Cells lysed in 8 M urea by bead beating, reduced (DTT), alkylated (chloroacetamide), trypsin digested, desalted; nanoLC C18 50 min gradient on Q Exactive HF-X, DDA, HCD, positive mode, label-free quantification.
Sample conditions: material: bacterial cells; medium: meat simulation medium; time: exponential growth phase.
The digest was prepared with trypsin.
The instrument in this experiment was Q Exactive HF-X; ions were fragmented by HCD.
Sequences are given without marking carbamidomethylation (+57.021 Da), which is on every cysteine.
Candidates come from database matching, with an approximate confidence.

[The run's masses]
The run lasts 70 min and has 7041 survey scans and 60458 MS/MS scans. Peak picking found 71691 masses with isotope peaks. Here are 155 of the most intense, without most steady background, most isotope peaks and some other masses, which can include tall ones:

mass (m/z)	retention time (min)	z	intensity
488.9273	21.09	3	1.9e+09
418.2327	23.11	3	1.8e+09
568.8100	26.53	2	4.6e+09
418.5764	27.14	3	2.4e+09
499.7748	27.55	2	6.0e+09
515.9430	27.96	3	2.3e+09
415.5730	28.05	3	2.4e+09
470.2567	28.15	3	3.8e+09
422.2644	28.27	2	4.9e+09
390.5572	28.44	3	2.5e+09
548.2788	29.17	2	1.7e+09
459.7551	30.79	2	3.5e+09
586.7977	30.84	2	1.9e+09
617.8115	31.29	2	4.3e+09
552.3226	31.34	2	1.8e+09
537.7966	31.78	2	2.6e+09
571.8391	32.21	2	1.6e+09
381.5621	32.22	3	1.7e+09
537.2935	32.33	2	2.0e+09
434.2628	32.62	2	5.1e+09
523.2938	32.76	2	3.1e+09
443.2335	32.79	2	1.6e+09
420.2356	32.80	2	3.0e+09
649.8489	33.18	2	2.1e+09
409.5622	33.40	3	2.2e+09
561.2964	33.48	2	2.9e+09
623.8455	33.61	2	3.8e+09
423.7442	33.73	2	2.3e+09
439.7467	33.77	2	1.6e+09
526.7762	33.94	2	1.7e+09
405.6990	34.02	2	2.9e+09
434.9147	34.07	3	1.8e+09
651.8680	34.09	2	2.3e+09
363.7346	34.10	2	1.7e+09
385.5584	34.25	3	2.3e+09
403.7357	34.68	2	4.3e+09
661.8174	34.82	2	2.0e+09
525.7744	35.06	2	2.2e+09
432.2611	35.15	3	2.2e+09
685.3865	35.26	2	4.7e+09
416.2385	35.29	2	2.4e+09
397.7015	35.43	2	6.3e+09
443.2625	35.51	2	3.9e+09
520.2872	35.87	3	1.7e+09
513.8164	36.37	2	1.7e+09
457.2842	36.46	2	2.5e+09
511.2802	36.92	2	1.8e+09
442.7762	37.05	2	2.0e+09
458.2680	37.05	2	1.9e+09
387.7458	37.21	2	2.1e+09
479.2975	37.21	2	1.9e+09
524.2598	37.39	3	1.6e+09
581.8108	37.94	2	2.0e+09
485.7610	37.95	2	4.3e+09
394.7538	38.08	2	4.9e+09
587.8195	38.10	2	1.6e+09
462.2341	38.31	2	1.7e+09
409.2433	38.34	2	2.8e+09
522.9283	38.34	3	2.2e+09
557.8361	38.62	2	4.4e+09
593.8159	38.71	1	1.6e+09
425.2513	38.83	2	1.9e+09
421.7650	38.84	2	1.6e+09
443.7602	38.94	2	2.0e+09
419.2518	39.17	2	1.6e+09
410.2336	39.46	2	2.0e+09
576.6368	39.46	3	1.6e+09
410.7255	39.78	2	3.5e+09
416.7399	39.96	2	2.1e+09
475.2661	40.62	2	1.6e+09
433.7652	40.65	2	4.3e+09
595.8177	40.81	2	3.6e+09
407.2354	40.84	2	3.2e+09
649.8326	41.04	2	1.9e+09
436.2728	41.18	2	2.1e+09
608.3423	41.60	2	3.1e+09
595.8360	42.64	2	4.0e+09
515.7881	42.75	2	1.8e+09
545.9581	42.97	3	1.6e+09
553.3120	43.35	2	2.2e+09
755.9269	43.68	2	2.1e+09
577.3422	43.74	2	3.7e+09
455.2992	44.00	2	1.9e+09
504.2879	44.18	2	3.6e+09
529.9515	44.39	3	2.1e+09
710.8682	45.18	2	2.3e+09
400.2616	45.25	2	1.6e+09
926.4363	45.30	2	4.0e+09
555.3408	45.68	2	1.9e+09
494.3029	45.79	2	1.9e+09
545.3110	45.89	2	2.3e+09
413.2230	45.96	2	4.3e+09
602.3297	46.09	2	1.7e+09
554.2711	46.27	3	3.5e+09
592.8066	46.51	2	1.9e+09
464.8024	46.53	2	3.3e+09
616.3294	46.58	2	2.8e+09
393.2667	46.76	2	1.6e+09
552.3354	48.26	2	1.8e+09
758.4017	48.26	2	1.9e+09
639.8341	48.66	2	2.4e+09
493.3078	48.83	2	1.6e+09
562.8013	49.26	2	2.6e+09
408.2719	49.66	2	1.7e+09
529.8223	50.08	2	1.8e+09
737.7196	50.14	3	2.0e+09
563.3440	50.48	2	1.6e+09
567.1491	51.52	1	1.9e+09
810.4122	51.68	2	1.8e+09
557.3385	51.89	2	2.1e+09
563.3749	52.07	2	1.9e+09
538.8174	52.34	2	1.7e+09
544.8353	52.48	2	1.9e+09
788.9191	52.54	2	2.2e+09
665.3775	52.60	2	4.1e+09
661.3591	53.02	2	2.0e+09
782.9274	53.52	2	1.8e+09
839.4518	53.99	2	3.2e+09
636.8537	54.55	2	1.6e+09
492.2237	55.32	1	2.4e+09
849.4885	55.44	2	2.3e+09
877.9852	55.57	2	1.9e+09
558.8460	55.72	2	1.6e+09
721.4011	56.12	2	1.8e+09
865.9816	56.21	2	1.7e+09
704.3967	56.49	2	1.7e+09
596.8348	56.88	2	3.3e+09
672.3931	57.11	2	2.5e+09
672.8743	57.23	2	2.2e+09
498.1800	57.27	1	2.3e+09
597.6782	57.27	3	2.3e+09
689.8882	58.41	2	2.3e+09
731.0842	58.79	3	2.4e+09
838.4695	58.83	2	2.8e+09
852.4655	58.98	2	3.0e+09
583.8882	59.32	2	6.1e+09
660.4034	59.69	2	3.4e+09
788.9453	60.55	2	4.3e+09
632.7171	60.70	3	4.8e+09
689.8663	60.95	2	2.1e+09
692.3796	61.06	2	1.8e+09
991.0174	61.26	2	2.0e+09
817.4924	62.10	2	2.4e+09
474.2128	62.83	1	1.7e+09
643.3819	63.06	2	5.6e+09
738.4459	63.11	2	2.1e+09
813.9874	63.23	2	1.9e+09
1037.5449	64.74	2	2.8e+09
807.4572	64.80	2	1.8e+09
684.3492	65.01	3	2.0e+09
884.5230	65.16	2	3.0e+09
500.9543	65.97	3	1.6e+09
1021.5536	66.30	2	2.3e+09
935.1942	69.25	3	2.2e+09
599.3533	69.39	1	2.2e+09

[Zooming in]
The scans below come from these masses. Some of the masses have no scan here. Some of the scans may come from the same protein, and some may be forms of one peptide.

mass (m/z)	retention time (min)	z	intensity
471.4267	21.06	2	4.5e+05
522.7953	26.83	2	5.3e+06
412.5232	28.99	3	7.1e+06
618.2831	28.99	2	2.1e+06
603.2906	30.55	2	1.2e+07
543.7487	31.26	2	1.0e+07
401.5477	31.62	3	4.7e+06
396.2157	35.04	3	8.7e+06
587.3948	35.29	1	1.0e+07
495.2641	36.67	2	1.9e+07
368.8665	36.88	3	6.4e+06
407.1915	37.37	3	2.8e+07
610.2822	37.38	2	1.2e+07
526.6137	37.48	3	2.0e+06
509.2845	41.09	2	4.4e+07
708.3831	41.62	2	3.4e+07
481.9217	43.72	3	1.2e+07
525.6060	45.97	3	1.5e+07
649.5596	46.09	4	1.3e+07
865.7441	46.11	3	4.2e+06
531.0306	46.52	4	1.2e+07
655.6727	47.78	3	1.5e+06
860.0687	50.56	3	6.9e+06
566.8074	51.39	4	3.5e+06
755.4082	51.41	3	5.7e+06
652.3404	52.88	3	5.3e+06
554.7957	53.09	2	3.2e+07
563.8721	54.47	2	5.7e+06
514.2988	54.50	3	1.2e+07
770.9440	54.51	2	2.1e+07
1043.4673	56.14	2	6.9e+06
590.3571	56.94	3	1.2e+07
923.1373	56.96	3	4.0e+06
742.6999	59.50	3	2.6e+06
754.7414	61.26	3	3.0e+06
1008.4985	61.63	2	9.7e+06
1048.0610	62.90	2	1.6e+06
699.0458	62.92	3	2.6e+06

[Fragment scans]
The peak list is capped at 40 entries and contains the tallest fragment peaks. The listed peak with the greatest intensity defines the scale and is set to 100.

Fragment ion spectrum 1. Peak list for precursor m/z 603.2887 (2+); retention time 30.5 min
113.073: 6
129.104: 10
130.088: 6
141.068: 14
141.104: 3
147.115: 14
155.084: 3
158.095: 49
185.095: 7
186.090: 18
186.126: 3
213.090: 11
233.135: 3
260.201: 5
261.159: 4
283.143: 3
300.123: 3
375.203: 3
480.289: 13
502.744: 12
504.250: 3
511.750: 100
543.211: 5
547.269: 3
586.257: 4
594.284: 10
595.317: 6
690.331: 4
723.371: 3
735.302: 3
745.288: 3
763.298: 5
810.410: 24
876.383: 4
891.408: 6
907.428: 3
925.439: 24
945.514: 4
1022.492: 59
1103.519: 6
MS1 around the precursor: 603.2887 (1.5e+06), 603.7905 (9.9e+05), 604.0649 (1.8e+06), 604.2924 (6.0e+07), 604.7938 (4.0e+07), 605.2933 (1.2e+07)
Proposed sequence: QSVSNWENNK
Chance of being right: 90%
Source protein: Transcriptional regulator (BTBSAS_60067, A0A1D2KFI5)
Peaks accounted for:
  129.10 y1-H2O
  130.09 y1-NH3
  147.12 y1
  261.16 y2
  375.20 y3
  504.25 y4
  594.28 precursor-H2O++
  690.33 y5
  891.41 y7

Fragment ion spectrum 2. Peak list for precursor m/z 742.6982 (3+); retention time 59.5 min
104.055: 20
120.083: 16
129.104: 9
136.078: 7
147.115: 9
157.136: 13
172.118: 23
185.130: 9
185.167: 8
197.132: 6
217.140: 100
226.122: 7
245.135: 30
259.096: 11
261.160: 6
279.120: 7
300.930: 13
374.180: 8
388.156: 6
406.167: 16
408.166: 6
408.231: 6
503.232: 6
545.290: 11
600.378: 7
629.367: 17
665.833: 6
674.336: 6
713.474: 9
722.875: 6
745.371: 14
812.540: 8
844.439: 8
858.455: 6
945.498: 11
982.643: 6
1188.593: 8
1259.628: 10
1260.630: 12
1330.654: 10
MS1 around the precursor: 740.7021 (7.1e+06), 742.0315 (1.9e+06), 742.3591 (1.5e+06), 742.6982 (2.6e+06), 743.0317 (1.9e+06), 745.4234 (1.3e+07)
Proposed sequence: MIEEFMLAANETVAEHFNK at M+2
Chance of being right: 99%
Source protein: Ribonuclease R (rnr, A0A1D2JW07)
Peaks accounted for:
  104.06 M immonium
  120.08 F immonium
  129.10 y1-H2O
  147.12 y1
  157.14 internal-LA-CO
  185.13 internal-LA
  217.14 a2
  245.14 b2
  259.10 internal-EE
  261.16 y2
  279.12 internal-FM
  374.18 b3
  388.16 internal-EEF-H2O
  406.17 internal-EEF
  408.17 internal-EFM
  408.23 y3
  545.29 y4
  665.83 y12++
  674.34 y5
  745.37 y6
  844.44 y7
  945.50 y8
  1259.63 y11
  1260.63 y11 iso1
  1330.65 y12

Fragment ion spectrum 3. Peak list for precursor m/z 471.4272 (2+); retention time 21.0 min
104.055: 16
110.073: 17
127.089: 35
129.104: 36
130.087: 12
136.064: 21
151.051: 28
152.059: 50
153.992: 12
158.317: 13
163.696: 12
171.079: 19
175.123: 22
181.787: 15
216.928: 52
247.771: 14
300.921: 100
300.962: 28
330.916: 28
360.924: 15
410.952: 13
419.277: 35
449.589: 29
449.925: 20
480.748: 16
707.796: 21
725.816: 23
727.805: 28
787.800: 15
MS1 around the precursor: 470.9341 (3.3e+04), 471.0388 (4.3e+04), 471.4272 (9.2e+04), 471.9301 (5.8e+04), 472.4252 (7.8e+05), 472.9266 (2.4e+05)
Proposed sequence: no confident match

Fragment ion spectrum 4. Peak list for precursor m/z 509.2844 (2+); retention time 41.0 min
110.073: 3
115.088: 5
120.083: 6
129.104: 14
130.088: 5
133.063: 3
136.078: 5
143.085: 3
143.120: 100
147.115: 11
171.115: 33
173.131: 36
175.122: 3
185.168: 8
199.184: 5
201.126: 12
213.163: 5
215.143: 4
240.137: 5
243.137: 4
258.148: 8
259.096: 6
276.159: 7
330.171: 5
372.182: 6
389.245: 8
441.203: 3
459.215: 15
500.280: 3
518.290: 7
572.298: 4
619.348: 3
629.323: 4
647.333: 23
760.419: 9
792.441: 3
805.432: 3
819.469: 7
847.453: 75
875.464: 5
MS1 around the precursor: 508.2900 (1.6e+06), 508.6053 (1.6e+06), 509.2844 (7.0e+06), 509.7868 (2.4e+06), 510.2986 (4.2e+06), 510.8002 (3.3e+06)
Proposed sequence: AVSIEEIEK
Chance of being right: 99%
Source protein: Ribonuclease R (rnr, A0A1D2JW07)
Peaks accounted for:
  129.10 y1-H2O
  130.09 y1-NH3
  143.12 a2
  147.12 y1
  171.12 b2
  173.13 internal-SI-CO
  201.13 internal-SI
  215.14 internal-IE-CO
  240.14 b3-H2O
  243.14 internal-IE
  258.15 b3
  259.10 internal-EE
  276.16 y2
  330.17 internal-SIE
  372.18 internal-IEE
  389.25 y3
  459.22 internal-SIEE
  500.28 b5
  518.29 y4
  629.32 b6
  647.33 y5
  760.42 y6
  847.45 y7

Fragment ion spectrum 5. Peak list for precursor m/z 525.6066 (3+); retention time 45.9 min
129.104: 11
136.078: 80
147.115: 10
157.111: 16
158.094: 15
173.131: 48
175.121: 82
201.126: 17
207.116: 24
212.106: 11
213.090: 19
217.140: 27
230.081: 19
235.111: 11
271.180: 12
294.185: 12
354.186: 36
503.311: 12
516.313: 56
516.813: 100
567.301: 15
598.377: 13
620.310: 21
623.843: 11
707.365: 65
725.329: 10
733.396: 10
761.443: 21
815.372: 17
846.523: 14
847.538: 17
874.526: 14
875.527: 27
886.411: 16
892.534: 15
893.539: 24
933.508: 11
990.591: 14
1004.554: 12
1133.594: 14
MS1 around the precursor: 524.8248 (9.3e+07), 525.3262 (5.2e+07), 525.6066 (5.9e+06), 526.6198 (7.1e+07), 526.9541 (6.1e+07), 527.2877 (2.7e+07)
Proposed sequence: HEIFESVINTTER
Chance of being right: 90%
Source protein: Ribonuclease R (rnr, A0A1D2JW07)
Peaks accounted for:
  158.09 y1-NH3
  175.12 y1
  620.31 y5
  725.33 b6-H2O
  733.40 y6

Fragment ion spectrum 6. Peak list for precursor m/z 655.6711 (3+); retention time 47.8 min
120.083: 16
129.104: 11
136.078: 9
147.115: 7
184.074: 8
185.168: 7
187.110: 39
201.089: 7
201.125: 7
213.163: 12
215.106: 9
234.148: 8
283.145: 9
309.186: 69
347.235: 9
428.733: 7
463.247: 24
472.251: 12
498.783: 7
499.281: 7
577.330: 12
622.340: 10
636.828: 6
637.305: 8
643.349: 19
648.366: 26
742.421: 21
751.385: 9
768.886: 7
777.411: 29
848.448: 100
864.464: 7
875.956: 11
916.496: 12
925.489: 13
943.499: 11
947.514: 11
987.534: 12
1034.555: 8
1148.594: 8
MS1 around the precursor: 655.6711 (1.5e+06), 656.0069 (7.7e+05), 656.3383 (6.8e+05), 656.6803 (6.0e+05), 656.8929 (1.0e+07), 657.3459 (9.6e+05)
Proposed sequence: DVTIYTHDGVIENGYIR
Chance of being right: 90%
Source protein: N-acetylglucosamine-6-phosphate deacetylase (nagA, A0A1D2LZL7)
Peaks accounted for:
  136.08 Y immonium
  187.11 a2
  215.11 b2
  622.34 y5
  636.83 y11++
  751.39 y6
  768.89 y13++
  864.46 y7
  875.96 y15++
  925.49 y16++

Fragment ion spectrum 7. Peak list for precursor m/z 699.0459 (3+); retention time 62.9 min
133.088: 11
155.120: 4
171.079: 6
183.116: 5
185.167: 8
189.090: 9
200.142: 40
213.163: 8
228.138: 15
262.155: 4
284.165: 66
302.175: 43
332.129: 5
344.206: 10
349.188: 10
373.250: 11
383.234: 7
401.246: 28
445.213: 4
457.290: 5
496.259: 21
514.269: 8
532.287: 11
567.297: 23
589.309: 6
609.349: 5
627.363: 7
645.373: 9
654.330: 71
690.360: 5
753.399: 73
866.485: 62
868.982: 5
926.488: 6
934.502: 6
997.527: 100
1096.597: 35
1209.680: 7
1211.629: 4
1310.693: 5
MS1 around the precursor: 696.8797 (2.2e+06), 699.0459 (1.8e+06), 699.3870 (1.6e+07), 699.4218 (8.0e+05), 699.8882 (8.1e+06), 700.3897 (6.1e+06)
Proposed sequence: NIMAELIVDGIHVTPDMVK
Chance of being right: 90%
Source protein: N-acetylglucosamine-6-phosphate deacetylase (nagA, A0A1D2LZL7)
Peaks accounted for:
  200.14 a2
  228.14 b2
  589.31 y5
  654.33 b6-H2O
  690.36 y6
  866.49 b8-H2O
  868.98 y16++
  926.49 y8
  934.50 y17++
  1096.60 y10
  1211.63 y11
  1310.69 y12

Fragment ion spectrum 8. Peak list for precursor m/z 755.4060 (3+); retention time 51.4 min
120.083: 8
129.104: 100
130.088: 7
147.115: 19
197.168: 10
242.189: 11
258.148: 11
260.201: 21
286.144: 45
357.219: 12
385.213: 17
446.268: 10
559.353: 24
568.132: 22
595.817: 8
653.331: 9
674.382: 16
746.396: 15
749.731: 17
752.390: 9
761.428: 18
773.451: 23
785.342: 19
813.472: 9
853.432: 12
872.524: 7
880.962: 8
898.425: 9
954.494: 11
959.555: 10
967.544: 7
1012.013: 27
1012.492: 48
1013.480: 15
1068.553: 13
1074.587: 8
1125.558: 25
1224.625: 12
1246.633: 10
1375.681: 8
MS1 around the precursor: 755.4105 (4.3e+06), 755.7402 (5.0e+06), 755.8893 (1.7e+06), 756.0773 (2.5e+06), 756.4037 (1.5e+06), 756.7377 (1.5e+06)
Proposed sequence: KIDFSAVKEGDDSVVDLGELK
Chance of being right: 99%
Source protein: Ribonuclease R (rnr, A0A1D2JW07)
Peaks accounted for:
  120.08 F immonium
  129.10 y1-H2O
  130.09 y1-NH3
  147.12 y1
  242.19 b2
  258.15 internal-KE
  260.20 y2
  357.22 b3
  446.27 y4
  559.35 y5
  595.82 b11++
  653.33 b12++
  674.38 y6
  749.73 precursor-NH3+++
  752.39 y14++
  761.43 b7
  773.45 y7
  853.43 b16++
  872.52 y8
  880.96 y17++
  954.49 y18++
  959.56 y9
  1012.01 y19++
  1068.55 y20++
  1074.59 y10
  1246.63 y12
  1375.68 y13
Probable second peptide in the scan: DGIVLNLSDESGYK, charge 2, m/z 755.39; its peaks: b3 286.14, b4 385.21, y7 785.34, y8 898.43, y10 1125.56, y11 1224.63

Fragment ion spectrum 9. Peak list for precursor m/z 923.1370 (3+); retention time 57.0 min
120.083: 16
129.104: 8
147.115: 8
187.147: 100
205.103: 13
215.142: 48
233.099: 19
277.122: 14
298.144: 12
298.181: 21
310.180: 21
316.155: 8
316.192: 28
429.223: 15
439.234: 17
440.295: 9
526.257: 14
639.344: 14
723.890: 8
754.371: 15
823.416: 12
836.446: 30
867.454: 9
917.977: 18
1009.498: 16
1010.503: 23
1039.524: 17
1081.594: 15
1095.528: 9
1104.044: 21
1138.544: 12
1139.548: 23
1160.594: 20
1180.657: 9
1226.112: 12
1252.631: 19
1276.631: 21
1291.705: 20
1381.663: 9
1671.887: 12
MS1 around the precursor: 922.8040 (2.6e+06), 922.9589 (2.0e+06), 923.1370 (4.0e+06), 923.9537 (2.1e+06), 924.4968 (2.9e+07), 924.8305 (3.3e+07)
Proposed sequence: TLTMLENEYPQHEVTLIDISEYK at M+1
Chance of being right: 99%
Source protein: NAD(P)H-dependent oxidoreductase (CNY62_03460, A0A1D2L2L5)
Peaks accounted for:
  129.10 y1-H2O
  147.12 y1
  187.15 a2
  205.10 internal-TM-CO
  215.14 b2
  233.10 internal-TM
  298.14 internal-DIS-H2O
  298.18 b3-H2O
  310.18 y2
  316.16 internal-DIS
  316.19 b3
  429.22 b4-H2O
  526.26 y4
  639.34 y5
  723.89 y12++
  754.37 y6
  836.45 y14++
  867.45 y7
  917.98 y15++
  1039.52 y17++
  1081.59 y9
  1095.53 y18-NH3++
  1104.04 y18++
  1160.59 y19++
  1180.66 y10
  1226.11 y20++
  1276.63 y21++
  1291.71 y11-H2O
  1671.89 y14

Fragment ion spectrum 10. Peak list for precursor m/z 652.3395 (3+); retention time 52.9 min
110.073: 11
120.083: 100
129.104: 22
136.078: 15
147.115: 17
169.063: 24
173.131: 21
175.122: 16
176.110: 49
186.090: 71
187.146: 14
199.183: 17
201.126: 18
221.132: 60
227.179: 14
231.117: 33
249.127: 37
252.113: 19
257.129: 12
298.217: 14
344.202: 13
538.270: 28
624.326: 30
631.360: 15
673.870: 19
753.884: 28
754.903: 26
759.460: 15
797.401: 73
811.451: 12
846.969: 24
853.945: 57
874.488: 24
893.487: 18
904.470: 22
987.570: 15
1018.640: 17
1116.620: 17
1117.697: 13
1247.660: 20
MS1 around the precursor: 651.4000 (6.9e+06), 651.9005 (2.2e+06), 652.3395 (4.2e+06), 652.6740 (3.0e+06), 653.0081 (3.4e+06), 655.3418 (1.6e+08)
Proposed sequence: FTLSCVMEIDKNGSVVR
Chance of being right: 99%
Source protein: Ribonuclease R (rnr, A0A1D2JW07)
Peaks accounted for:
  120.08 F immonium
  173.13 internal-LS-CO
  175.12 y1
  201.13 internal-LS
  221.13 a2
  231.12 b2-H2O
  249.13 b2
  344.20 b3-H2O
  631.36 y6
  673.87 y12++
  753.88 y13++
  759.46 y7
  797.40 y14++
  853.95 y15++
  874.49 y8
  904.47 y16++
  987.57 y9
  1116.62 y10
  1247.66 y11

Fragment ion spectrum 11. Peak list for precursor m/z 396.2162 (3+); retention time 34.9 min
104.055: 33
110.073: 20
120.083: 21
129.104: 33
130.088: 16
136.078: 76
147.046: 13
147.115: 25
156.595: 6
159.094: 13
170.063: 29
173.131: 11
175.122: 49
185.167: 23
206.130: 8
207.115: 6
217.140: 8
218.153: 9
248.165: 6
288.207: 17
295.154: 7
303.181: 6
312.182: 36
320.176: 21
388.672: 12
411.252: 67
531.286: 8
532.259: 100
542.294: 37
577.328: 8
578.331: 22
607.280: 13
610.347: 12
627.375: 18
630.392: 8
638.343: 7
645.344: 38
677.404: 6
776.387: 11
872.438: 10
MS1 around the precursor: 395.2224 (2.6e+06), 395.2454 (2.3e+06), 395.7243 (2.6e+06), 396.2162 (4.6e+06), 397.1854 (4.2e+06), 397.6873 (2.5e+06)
Proposed sequence: RYPDLMVHR
Chance of being right: 99%
Source protein: Ribonuclease R (rnr, A0A1D2JW07)
Peaks accounted for:
  104.06 M immonium
  110.07 H immonium
  136.08 Y immonium
  156.60 y2++
  175.12 y1
  206.13 y3++
  295.15 y2-NH3
  312.18 y2
  320.18 b2
  411.25 y3
  532.26 b4
  542.29 y4
  645.34 b5
  776.39 b6

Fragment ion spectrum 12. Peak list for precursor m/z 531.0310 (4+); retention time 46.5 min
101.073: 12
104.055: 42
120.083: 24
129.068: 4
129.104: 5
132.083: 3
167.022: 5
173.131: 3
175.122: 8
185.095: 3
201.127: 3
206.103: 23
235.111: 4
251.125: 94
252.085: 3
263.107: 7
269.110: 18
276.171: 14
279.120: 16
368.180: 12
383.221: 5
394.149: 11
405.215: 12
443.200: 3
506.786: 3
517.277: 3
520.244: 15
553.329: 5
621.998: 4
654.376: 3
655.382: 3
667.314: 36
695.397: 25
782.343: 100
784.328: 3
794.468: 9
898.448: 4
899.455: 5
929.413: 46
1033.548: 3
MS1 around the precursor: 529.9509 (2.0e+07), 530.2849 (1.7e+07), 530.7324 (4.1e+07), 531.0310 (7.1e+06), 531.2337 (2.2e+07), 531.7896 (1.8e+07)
Proposed sequence: GAQPEEYIKAPDLEEFKR at M+1
Chance of being right: 45%
Source protein: N-acetylglucosamine-6-phosphate deacetylase (nagA, A0A1D2LZL7), if the peptide is right
Peaks accounted for:
  101.07 a2
  120.08 F immonium
  129.07 b2
  175.12 y1
  517.28 y8++
  622.00 y15+++
  1033.55 y8

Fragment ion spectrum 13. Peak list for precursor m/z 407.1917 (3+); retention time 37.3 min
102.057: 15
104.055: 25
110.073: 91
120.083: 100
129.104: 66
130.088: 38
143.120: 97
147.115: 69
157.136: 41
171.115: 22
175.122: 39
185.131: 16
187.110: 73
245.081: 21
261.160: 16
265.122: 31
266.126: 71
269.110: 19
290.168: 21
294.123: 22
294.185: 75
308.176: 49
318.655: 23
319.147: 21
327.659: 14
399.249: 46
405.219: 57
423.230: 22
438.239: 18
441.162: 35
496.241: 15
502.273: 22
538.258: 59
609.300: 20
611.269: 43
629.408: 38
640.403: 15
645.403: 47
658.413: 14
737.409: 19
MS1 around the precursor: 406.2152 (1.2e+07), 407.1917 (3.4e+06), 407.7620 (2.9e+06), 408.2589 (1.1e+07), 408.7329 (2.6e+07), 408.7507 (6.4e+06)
Proposed sequence: GIHMGDADEFK
Chance of being right: 99%
Source protein: Ribonuclease R (rnr, A0A1D2JW07)
Peaks accounted for:
  102.06 E immonium
  104.06 M immonium
  110.07 H immonium
  120.08 F immonium
  129.10 y1-H2O
  130.09 y1-NH3
  143.12 a2
  147.12 y1
  171.12 b2
  245.08 internal-DE
  269.11 internal-HM
  290.17 b3-H2O
  294.19 y2
  308.18 b3
  405.22 y3-H2O
  423.23 y3
  441.16 internal-HMGD
  496.24 b5
  538.26 y4
  609.30 y5
  611.27 b6

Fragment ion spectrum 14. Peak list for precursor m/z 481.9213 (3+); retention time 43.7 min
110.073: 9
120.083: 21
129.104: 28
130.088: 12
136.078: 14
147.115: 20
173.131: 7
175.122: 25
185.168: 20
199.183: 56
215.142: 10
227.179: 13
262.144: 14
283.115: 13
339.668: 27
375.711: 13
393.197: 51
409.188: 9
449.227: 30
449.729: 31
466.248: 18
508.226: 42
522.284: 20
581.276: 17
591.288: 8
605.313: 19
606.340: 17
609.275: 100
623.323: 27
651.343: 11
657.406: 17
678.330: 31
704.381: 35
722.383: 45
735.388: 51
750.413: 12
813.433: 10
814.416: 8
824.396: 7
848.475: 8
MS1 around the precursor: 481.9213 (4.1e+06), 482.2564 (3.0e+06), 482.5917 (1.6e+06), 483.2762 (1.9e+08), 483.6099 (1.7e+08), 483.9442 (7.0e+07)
Proposed sequence: GVDHITVITDSMR
Chance of being right: 99%
Source protein: N-acetylglucosamine-6-phosphate deacetylase (nagA, A0A1D2LZL7)
Peaks accounted for:
  110.07 H immonium
  129.10 a2
  175.12 y1
  215.14 internal-IT
  393.20 y3
  409.19 b4
  508.23 y4
  605.31 b6-H2O
  609.28 y5
  623.32 b6
  704.38 b7-H2O

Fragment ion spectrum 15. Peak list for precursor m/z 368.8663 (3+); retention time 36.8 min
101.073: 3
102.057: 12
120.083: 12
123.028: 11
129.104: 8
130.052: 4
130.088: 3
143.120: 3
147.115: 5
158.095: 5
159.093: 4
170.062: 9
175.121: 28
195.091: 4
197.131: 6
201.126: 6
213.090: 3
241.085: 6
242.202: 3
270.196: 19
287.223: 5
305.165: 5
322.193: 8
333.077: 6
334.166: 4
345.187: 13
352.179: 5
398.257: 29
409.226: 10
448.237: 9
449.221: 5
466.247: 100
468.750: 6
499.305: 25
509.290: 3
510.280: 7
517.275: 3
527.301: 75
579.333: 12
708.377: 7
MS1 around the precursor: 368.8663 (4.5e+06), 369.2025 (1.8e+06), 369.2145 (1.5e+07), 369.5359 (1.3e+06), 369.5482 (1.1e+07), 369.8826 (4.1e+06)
Proposed sequence: APDLEEFKR
Chance of being right: 90%
Source protein: N-acetylglucosamine-6-phosphate deacetylase (nagA, A0A1D2LZL7)
Peaks accounted for:
  102.06 E immonium
  120.08 F immonium
  158.10 y1-NH3
  175.12 y1
  345.19 y8+++
  468.75 y7++
  517.28 y8++
  579.33 y4
  708.38 y5

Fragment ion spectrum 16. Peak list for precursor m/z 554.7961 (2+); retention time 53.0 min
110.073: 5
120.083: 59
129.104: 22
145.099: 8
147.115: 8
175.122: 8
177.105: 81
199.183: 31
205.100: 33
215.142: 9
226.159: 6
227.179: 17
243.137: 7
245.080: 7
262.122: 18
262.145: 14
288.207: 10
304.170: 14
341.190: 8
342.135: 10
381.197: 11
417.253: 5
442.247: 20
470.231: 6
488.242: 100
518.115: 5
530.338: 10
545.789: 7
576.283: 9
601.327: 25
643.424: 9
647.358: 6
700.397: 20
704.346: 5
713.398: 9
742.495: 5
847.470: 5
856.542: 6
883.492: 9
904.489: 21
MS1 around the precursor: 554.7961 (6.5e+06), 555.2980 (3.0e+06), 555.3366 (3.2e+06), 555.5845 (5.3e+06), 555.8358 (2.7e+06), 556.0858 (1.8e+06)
Proposed sequence: GFGFVIPEDK
Chance of being right: 99%
Source protein: Ribonuclease R (rnr, A0A1D2JW07)
Peaks accounted for:
  120.08 F immonium
  129.10 y1-H2O
  147.12 y1
  177.11 a2
  205.10 b2
  245.08 internal-ED
  262.12 b3
  262.15 y2
  304.17 internal-GFV
  342.14 internal-PED
  470.23 y4-H2O
  488.24 y4
  545.79 precursor-H2O++
  601.33 y5
  700.40 y6
  847.47 y7
  904.49 y8
Probable second peptide in the scan: ILLLPKDPNDDKNVIIEIR, charge 4, m/z 555.33; its peaks: y1 175.12, b2 227.18, y2 288.21, y3 417.25, y4 530.34, y5 643.42, y6 742.50, y7 856.54

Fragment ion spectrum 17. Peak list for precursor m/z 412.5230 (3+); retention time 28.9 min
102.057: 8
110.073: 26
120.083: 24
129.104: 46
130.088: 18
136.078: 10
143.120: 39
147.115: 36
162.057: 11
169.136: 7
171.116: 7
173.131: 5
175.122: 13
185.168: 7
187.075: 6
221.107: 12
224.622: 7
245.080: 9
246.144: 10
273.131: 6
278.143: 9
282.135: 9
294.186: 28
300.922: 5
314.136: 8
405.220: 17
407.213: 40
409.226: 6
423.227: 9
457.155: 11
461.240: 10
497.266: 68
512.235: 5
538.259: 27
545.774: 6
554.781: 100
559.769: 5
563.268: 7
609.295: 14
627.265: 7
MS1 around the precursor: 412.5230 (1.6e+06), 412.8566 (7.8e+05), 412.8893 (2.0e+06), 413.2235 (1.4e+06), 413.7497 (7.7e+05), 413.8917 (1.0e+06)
Compared with scan 13, the neutral mass is about 15.99 Da heavier. Shared peaks include scan 13's b2, y1, y2, y3, y4 and y5. Shifted by that mass: scan 13's b5 to 512.24, b6 to 627.27.
Proposed sequence: GIHM(+15.99)GDADEFK
Chance of being right: 99%
Source protein: Ribonuclease R (rnr, A0A1D2JW07)
Peaks accounted for:
  102.06 E immonium
  110.07 H immonium
  120.08 F immonium
  129.10 y1-H2O
  130.09 y1-NH3
  143.12 a2
  147.12 y1
  171.12 b2
  294.19 y2
  314.14 b6++
  405.22 y3-H2O
  423.23 y3
  457.16 internal-HM(+15.99)GD
  512.24 b5
  538.26 y4
  563.27 b6-CH4SO
  609.30 y5
  627.27 b6

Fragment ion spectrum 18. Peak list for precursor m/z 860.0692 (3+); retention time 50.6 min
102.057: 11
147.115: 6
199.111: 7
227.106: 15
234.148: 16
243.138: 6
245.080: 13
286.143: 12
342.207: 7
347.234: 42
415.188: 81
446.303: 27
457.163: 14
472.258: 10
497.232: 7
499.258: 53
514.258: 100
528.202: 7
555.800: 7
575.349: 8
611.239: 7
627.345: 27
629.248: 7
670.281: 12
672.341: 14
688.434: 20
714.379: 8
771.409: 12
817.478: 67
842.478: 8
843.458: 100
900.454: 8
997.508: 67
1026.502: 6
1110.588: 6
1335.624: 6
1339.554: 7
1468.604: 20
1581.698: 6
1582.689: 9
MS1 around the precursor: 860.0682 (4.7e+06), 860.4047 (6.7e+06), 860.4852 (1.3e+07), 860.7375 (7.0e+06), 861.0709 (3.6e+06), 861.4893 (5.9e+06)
Proposed sequence: (-17.03)-QTDEATMAHWNAELPEVAEHTSK
Chance of being right: 99%
Source protein: Ribonuclease R (rnr, A0A1D2JW07)
Peaks accounted for:
  102.06 E immonium
  147.12 y1
  234.15 y2
  457.16 b4
  472.26 y4
  499.26 y9++
  528.20 b5
  555.80 y10++
  611.24 b6-H2O
  629.25 b6
  670.28 b12++
  672.34 y6
  771.41 y7
  900.45 y8
  997.51 y9
  1110.59 y10
  1339.55 b12
  1468.60 b13
  1581.70 b14
  1582.69 b14 iso1

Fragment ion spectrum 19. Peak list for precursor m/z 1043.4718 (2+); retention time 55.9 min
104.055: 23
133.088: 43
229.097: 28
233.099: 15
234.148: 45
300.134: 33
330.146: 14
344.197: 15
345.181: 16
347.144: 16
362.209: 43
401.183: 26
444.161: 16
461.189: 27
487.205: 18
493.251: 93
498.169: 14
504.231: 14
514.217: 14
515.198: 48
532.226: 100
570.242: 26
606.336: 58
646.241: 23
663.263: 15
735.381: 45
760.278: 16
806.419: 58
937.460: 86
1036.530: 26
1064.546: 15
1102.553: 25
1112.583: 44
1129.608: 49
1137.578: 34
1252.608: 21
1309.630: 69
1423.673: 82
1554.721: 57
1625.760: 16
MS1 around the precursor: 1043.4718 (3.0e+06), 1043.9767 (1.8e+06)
Proposed sequence: MTNNAMNGDTVMAEIMQSK
Chance of being right: 99%
Source protein: Ribonuclease R (rnr, A0A1D2JW07)
Peaks accounted for:
  104.06 M immonium
  229.10 internal-NN
  233.10 b2
  234.15 y2
  300.13 internal-NNA
  330.15 internal-TNN
  344.20 y3-H2O
  345.18 y3-NH3
  347.14 b3
  362.21 y3
  401.18 internal-TNNA
  444.16 b4-NH3
  461.19 b4
  493.25 y4
  504.23 a5
  514.22 b5-H2O
  515.20 b5-NH3
  532.23 b5
  606.34 y5
  646.24 b6-NH3
  663.26 b6
  735.38 y6
  806.42 y7
  937.46 y8
  1036.53 y9
  1137.58 y10
  1252.61 y11
  1309.63 y12
  1423.67 y13
  1554.72 y14
  1625.76 y15

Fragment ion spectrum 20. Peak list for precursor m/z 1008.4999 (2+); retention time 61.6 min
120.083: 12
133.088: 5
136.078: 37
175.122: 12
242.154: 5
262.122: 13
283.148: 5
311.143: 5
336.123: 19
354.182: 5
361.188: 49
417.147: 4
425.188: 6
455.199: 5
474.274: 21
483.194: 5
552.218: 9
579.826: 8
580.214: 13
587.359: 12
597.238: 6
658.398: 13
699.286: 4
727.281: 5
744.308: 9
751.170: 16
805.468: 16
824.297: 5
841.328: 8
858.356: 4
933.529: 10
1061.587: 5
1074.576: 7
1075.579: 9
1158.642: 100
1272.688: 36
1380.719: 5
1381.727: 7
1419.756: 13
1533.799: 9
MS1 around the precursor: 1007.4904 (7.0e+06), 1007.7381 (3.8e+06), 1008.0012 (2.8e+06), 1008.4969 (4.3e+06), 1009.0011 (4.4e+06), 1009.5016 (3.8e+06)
Proposed sequence: GDYFNFNPQQFALIGER
Chance of being right: 99%
Source protein: Ribonuclease R (rnr, A0A1D2JW07)
Peaks accounted for:
  120.08 F immonium
  136.08 Y immonium
  175.12 y1
  262.12 internal-FN
  283.15 internal-YF-CO
  311.14 internal-YF
  336.12 b3
  354.18 internal-PQQ
  361.19 y3
  425.19 internal-YFN
  455.20 a4
  474.27 y4
  483.19 b4
  579.83 y10++
  580.21 b5-NH3
  587.36 y5
  597.24 b5
  658.40 y6
  727.28 b6-NH3
  744.31 b6
  805.47 y7
  841.33 b7-NH3
  858.36 b7
  933.53 y8
  1061.59 y9
  1158.64 y10
  1272.69 y11
  1419.76 y12
  1533.80 y13

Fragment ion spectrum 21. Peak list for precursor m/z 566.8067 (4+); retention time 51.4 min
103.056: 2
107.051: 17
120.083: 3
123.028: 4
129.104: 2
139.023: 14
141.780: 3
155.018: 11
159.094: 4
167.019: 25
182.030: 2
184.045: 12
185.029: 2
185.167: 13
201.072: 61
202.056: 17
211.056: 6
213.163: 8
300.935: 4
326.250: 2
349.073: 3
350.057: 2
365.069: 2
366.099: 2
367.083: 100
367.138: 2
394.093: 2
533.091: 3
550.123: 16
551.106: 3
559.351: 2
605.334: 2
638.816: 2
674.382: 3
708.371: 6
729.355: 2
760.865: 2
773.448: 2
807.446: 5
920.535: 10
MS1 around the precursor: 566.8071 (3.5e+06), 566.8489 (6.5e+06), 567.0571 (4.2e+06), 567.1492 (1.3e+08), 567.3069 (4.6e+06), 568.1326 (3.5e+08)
The same neutral mass as scan 8, at another charge and at about the same time. Shared peaks include that scan's y5, y6 and y7.
Proposed sequence: KIDFSAVKEGDDSVVDLGELK
Chance of being right: 60%
Source protein: Ribonuclease R (rnr, A0A1D2JW07), if the peptide is right
Peaks accounted for:
  120.08 F immonium
  559.35 y5
  674.38 y6
  773.45 y7

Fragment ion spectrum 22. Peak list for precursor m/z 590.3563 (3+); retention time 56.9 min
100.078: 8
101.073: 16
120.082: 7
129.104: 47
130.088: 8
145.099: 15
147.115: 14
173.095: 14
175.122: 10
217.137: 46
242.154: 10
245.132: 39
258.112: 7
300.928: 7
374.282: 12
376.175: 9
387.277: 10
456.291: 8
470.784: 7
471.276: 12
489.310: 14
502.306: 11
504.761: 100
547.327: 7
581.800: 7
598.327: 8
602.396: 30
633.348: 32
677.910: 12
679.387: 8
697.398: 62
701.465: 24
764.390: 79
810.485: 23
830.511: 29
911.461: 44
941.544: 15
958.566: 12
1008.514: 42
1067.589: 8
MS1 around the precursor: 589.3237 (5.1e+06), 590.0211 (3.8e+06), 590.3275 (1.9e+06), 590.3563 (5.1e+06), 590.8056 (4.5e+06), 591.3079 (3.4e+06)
Proposed sequence: DGLKPSVLQEVLDKVK at M+1
Chance of being right: 99%
Source protein: Ribonuclease R (rnr, A0A1D2JW07)
Peaks accounted for:
  101.07 Q immonium
  129.10 y1-H2O
  130.09 y1-NH3
  147.12 y1
  374.28 y3
  456.29 internal-VLDK
  470.78 y8-H2O++
  471.28 y8-NH3++
  489.31 y4
  598.33 b6
  602.40 y5
  677.91 y12++
  679.39 b7-H2O
  697.40 b7
  701.47 y6
  810.49 b8
  830.51 y7
  941.54 y8-NH3
  958.57 y8
  1067.59 b10

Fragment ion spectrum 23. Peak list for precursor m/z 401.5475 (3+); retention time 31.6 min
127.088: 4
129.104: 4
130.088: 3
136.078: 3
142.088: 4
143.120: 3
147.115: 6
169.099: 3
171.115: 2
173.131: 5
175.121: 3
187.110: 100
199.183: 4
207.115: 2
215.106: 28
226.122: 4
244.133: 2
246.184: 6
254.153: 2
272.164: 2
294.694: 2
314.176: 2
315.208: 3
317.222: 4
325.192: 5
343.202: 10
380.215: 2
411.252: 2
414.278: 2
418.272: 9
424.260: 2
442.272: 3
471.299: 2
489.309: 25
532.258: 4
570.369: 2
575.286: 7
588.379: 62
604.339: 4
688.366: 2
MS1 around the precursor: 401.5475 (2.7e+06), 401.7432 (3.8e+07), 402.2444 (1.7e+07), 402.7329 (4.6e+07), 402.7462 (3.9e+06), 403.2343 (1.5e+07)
Relative to scan 11, this peptide measures about 15.99 Da heavier. The peaks in common include scan 11's b4, y1 and y3.
Proposed sequence: RYPDLM(+15.99)VHR
Chance of being right: 90%
Source protein: Ribonuclease R (rnr, A0A1D2JW07)
Peaks accounted for:
  136.08 Y immonium
  175.12 y1
  411.25 y3
  532.26 b4

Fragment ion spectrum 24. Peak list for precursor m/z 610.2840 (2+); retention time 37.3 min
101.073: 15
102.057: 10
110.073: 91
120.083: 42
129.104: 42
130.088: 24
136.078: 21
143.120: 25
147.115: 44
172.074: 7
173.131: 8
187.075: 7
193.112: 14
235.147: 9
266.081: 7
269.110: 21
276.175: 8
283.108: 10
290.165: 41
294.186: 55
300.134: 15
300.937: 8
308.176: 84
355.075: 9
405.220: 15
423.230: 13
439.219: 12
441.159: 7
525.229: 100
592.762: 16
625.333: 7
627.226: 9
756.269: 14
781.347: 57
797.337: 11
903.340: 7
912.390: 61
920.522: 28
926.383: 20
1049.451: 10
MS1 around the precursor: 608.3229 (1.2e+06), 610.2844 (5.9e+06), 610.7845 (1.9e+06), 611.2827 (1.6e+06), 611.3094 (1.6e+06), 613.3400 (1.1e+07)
The same neutral mass as scan 13, in a different charge state and at about the same time. Recurring here: scan 13's b3, y1, y2 and y3.
Proposed sequence: GIHMGDADEFK
Chance of being right: 99%
Source protein: Ribonuclease R (rnr, A0A1D2JW07)
Peaks accounted for:
  102.06 E immonium
  110.07 H immonium
  120.08 F immonium
  129.10 y1-H2O
  130.09 y1-NH3
  143.12 a2
  147.12 y1
  187.08 internal-DA
  269.11 internal-HM
  276.18 y2-H2O
  290.17 b3-H2O
  294.19 y2
  308.18 b3
  405.22 y3-H2O
  423.23 y3
  439.22 b4
  441.16 internal-HMGD
  525.23 y9++
  781.35 y7
  797.34 b8
  912.39 y8
  926.38 b9
  1049.45 y9

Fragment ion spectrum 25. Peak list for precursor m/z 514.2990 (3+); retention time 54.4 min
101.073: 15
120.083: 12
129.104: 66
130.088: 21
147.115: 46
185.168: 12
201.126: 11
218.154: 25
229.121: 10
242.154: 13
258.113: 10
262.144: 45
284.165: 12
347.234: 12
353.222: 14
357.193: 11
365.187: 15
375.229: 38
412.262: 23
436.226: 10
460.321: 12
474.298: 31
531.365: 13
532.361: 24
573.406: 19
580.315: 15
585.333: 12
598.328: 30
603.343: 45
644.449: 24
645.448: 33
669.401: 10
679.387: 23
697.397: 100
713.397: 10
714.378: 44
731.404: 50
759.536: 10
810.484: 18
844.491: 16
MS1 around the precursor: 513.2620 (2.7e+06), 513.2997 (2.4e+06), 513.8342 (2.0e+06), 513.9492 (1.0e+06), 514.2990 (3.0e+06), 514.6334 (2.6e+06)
Proposed sequence: DGLKPSVLQEVLDK
Chance of being right: 99%
Source protein: Ribonuclease R (rnr, A0A1D2JW07)
Peaks accounted for:
  101.07 Q immonium
  129.10 y1-H2O
  130.09 y1-NH3
  147.12 y1
  201.13 internal-EV-CO
  229.12 internal-EV
  242.15 internal-LQ
  258.11 internal-QE
  262.14 y2
  284.17 internal-PSV
  375.23 y3
  412.26 internal-KPSV
  474.30 y4
  580.32 b6-H2O
  585.33 y5-H2O
  598.33 b6
  603.34 y5
  669.40 a7
  679.39 b7-H2O
  697.40 b7
  713.40 y6-H2O
  714.38 y6-NH3
  731.40 y6
  810.48 b8
  844.49 y7

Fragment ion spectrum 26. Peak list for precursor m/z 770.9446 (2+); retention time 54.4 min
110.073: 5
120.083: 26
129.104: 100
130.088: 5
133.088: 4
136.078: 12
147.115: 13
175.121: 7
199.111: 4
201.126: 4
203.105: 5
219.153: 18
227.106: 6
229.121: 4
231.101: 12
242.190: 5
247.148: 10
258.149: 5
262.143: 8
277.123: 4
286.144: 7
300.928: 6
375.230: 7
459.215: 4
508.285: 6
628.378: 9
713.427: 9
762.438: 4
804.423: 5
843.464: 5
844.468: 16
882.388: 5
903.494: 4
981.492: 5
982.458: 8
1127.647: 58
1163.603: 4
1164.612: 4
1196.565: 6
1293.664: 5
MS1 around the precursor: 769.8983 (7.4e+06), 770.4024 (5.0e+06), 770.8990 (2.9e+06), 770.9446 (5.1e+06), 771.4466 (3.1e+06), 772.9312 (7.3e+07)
The same neutral mass as scan 25, at another charge and at about the same time. The peaks in common include scan 25's y1, y2 and y3.
Proposed sequence: DGLKPSVLQEVLDK
Chance of being right: 99%
Source protein: Ribonuclease R (rnr, A0A1D2JW07)
Peaks accounted for:
  129.10 y1-H2O
  130.09 y1-NH3
  147.12 y1
  258.15 a3
  262.14 y2
  286.14 b3
  375.23 y3
  628.38 y11++
  713.43 y13++
  762.44 precursor-NH3++
  1127.65 y10

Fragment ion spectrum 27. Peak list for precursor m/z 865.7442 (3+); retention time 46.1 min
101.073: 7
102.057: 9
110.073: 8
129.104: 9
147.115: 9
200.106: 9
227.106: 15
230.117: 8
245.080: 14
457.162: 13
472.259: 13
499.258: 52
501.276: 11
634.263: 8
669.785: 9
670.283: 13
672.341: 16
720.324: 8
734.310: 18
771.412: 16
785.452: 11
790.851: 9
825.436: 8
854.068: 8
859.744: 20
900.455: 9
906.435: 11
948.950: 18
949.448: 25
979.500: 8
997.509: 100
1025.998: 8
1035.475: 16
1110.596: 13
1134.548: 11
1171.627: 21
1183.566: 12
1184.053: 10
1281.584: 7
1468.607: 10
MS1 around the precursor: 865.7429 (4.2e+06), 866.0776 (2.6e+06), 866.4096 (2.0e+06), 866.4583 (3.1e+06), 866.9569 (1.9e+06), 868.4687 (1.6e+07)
Compared with scan 18, this peptide measures about 17.03 Da heavier. The peaks in common include scan 18's y1, y4, y6, y7, y8, y9, y9++ and y10.
Proposed sequence: QTDEATMAHWNAELPEVAEHTSK
Chance of being right: 90%
Source protein: Ribonuclease R (rnr, A0A1D2JW07)
Peaks accounted for:
  101.07 a1
  102.06 E immonium
  110.07 H immonium
  129.10 y1-H2O
  147.12 y1
  227.11 internal-PE
  230.12 b2
  245.08 internal-DE
  457.16 b4-NH3
  472.26 y4
  499.26 y9++
  669.79 b12-H2O++
  670.28 b12-NH3++
  672.34 y6
  734.31 b13-H2O++
  771.41 y7
  790.85 b14-H2O++
  859.74 precursor-H2O+++
  900.46 y8
  979.50 y9-H2O
  997.51 y9
  1026.00 y18++
  1110.60 y10
  1183.57 y21++
  1468.61 b13-NH3

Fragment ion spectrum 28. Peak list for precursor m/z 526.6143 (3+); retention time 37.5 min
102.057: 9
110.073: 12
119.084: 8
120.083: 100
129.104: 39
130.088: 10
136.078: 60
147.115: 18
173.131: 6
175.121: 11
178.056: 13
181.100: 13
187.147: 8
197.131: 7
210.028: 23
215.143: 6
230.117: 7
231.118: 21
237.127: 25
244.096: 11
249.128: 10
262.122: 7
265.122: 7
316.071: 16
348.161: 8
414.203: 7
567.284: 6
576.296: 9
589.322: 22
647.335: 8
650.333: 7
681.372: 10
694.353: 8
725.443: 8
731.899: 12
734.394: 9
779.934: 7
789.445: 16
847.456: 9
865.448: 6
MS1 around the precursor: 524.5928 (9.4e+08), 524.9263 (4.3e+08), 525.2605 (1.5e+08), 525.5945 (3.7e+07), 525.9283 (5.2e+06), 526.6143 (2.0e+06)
Proposed sequence: TQSDKAVSIEEIEK at M+1
Chance of being right: 45%
Source protein: Ribonuclease R (rnr, A0A1D2JW07), if the peptide is right
Peaks accounted for:
  130.09 y1-NH3
  147.12 y1
  230.12 b2
  647.34 y5
  847.46 y7

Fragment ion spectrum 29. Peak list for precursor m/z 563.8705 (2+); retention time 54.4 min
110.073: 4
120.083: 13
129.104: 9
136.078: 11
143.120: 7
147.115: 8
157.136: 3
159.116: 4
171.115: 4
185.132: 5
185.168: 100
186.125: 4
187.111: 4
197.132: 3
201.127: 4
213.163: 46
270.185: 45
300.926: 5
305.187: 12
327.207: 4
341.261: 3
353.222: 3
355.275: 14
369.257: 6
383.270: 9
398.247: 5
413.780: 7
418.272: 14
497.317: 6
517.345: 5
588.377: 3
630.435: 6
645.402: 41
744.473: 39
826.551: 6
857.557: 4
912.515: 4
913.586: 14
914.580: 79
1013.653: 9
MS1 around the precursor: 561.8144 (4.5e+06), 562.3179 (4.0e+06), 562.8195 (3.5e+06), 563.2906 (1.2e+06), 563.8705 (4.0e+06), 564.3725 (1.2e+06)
Proposed sequence: IVGLVGAVIGTK
Chance of being right: 99%
Source protein: NAD(P)H-dependent oxidoreductase (CNY62_03460, A0A1D2L2L5)
Peaks accounted for:
  129.10 y1-H2O
  143.12 internal-GL-CO
  147.12 y1
  171.12 internal-GL
  185.17 a2
  213.16 b2
  270.19 b3
  305.19 y3
  327.21 internal-GLVG
  355.28 a4
  369.26 internal-VGLV
  383.27 b4
  418.27 y4
  517.35 y5
  588.38 y6
  645.40 y7
  744.47 y8
  857.56 y9
  914.58 y10
  1013.65 y11

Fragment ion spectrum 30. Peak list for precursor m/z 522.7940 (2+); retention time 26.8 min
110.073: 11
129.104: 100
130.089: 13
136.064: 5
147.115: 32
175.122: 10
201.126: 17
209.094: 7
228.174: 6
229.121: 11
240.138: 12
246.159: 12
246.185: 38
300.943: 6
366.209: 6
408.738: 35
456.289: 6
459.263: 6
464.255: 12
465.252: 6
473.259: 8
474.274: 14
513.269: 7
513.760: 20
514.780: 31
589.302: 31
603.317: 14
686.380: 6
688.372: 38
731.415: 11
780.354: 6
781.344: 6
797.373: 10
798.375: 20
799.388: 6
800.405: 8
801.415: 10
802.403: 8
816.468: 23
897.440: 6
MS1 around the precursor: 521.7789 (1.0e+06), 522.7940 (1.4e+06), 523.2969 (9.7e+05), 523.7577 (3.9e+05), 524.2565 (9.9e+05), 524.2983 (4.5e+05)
Proposed sequence: VEKVDVEAR
Chance of being right: 99%
Source protein: Ribonuclease R (rnr, A0A1D2JW07)
Peaks accounted for:
  175.12 y1
  201.13 a2
  229.12 b2
  246.16 y2
  408.74 y7++
  456.29 b4
  464.26 y8-H2O++
  473.26 y8++
  474.27 y4
  589.30 y5
  688.37 y6
  816.47 y7

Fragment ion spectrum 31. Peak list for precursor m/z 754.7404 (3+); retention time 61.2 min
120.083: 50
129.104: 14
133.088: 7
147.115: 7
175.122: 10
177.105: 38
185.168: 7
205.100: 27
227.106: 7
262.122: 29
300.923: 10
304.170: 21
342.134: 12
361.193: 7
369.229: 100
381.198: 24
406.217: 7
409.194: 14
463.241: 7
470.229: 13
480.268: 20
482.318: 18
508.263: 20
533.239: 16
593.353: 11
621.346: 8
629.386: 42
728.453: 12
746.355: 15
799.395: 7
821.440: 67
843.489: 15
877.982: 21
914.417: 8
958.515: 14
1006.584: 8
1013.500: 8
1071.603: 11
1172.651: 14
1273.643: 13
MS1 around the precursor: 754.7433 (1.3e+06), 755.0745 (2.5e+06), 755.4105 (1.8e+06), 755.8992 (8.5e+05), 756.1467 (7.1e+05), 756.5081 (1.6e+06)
Proposed sequence: GFGFVIPEDKTLDDVFIPPR
Chance of being right: 99%
Source protein: Ribonuclease R (rnr, A0A1D2JW07)
Peaks accounted for:
  120.08 F immonium
  175.12 y1
  177.11 a2
  205.10 b2
  227.11 internal-PE
  262.12 b3
  304.17 internal-GFV
  342.13 internal-PED
  369.23 y3
  381.20 a4
  409.19 b4
  470.23 internal-PEDK
  480.27 a5
  482.32 y4
  508.26 b5
  593.35 a6
  621.35 b6
  629.39 y5
  728.45 y6
  821.44 y14++
  843.49 y7
  877.98 y15++
  958.52 y8
  1071.60 y9
  1172.65 y10

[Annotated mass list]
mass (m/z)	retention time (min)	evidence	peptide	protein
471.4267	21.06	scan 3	unknown	-
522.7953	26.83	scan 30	VEKVDVEAR	rnr
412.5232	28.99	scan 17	GIHM(+15.99)GDADEFK	rnr
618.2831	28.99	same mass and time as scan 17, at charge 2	GIHM(+15.99)GDADEFK	rnr
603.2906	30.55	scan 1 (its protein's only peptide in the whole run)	QSVSNWENNK	Transcriptional regulator (A0A1D2KFI5) (rests on one peptide)
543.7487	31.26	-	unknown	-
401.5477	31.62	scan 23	RYPDLM(+15.99)VHR	rnr
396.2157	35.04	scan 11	RYPDLMVHR	rnr
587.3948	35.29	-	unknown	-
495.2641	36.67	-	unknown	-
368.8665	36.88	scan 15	APDLEEFKR	nagA
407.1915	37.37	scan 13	GIHMGDADEFK	rnr
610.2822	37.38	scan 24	GIHMGDADEFK	rnr
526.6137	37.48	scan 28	TQSDKAVSIEEIEK at M+1 (only a guess)	rnr, if the peptide is right
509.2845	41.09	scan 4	AVSIEEIEK	rnr
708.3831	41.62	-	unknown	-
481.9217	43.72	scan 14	GVDHITVITDSMR	nagA
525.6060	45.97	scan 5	HEIFESVINTTER	rnr
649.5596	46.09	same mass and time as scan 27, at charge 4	QTDEATMAHWNAELPEVAEHTSK	rnr
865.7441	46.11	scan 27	QTDEATMAHWNAELPEVAEHTSK	rnr
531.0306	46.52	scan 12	GAQPEEYIKAPDLEEFKR at M+1 (only a guess)	nagA, if the peptide is right
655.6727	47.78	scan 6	DVTIYTHDGVIENGYIR	nagA
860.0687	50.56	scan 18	(-17.03)-QTDEATMAHWNAELPEVAEHTSK	rnr
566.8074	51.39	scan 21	KIDFSAVKEGDDSVVDLGELK (uncertain)	rnr, if the peptide is right
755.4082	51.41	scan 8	KIDFSAVKEGDDSVVDLGELK	rnr
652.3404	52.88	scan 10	FTLSCVMEIDKNGSVVR	rnr
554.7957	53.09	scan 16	GFGFVIPEDK	rnr
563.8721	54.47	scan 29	IVGLVGAVIGTK	NAD(P)H-dependent oxidoreductase (A0A1D2L2L5)
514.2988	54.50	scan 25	DGLKPSVLQEVLDK	rnr
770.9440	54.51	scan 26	DGLKPSVLQEVLDK	rnr
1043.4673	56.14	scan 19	MTNNAMNGDTVMAEIMQSK	rnr
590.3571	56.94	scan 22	DGLKPSVLQEVLDKVK at M+1	rnr
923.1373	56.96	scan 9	TLTMLENEYPQHEVTLIDISEYK at M+1	NAD(P)H-dependent oxidoreductase (A0A1D2L2L5)
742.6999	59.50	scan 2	MIEEFMLAANETVAEHFNK at M+2	rnr
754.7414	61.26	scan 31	GFGFVIPEDKTLDDVFIPPR	rnr
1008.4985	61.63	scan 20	GDYFNFNPQQFALIGER	rnr
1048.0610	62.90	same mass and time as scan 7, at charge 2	NIMAELIVDGIHVTPDMVK	nagA
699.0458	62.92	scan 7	NIMAELIVDGIHVTPDMVK	nagA

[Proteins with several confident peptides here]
- Scans 2, 4, 5, 8, 10, 11, 13, 16, 17, 18, 19, 20, 22, 23, 24, 25, 26, 27, 30 and 31: 15 peptides of Ribonuclease R (rnr, A0A1D2JW07). These scans cover residues 22-41, 83-121, 342-371, 450-468, 505-520, 565-573, 583-605, 665-681 and 696-725 of its 788 residues. Scans 21 and 28 may belong here too.
- Scans 6, 7, 14 and 15: 4 peptides of N-acetylglucosamine-6-phosphate deacetylase (nagA, A0A1D2LZL7). These scans cover residues 7-23, 148-156, 237-255 and 262-274 of its 381 residues. Scan 12 may belong here too.
- Scans 9 and 29: 2 peptides of NAD(P)H-dependent oxidoreductase (CNY62_03460, A0A1D2L2L5). These scans cover residues 3-14 and 22-44 of its 176 residues.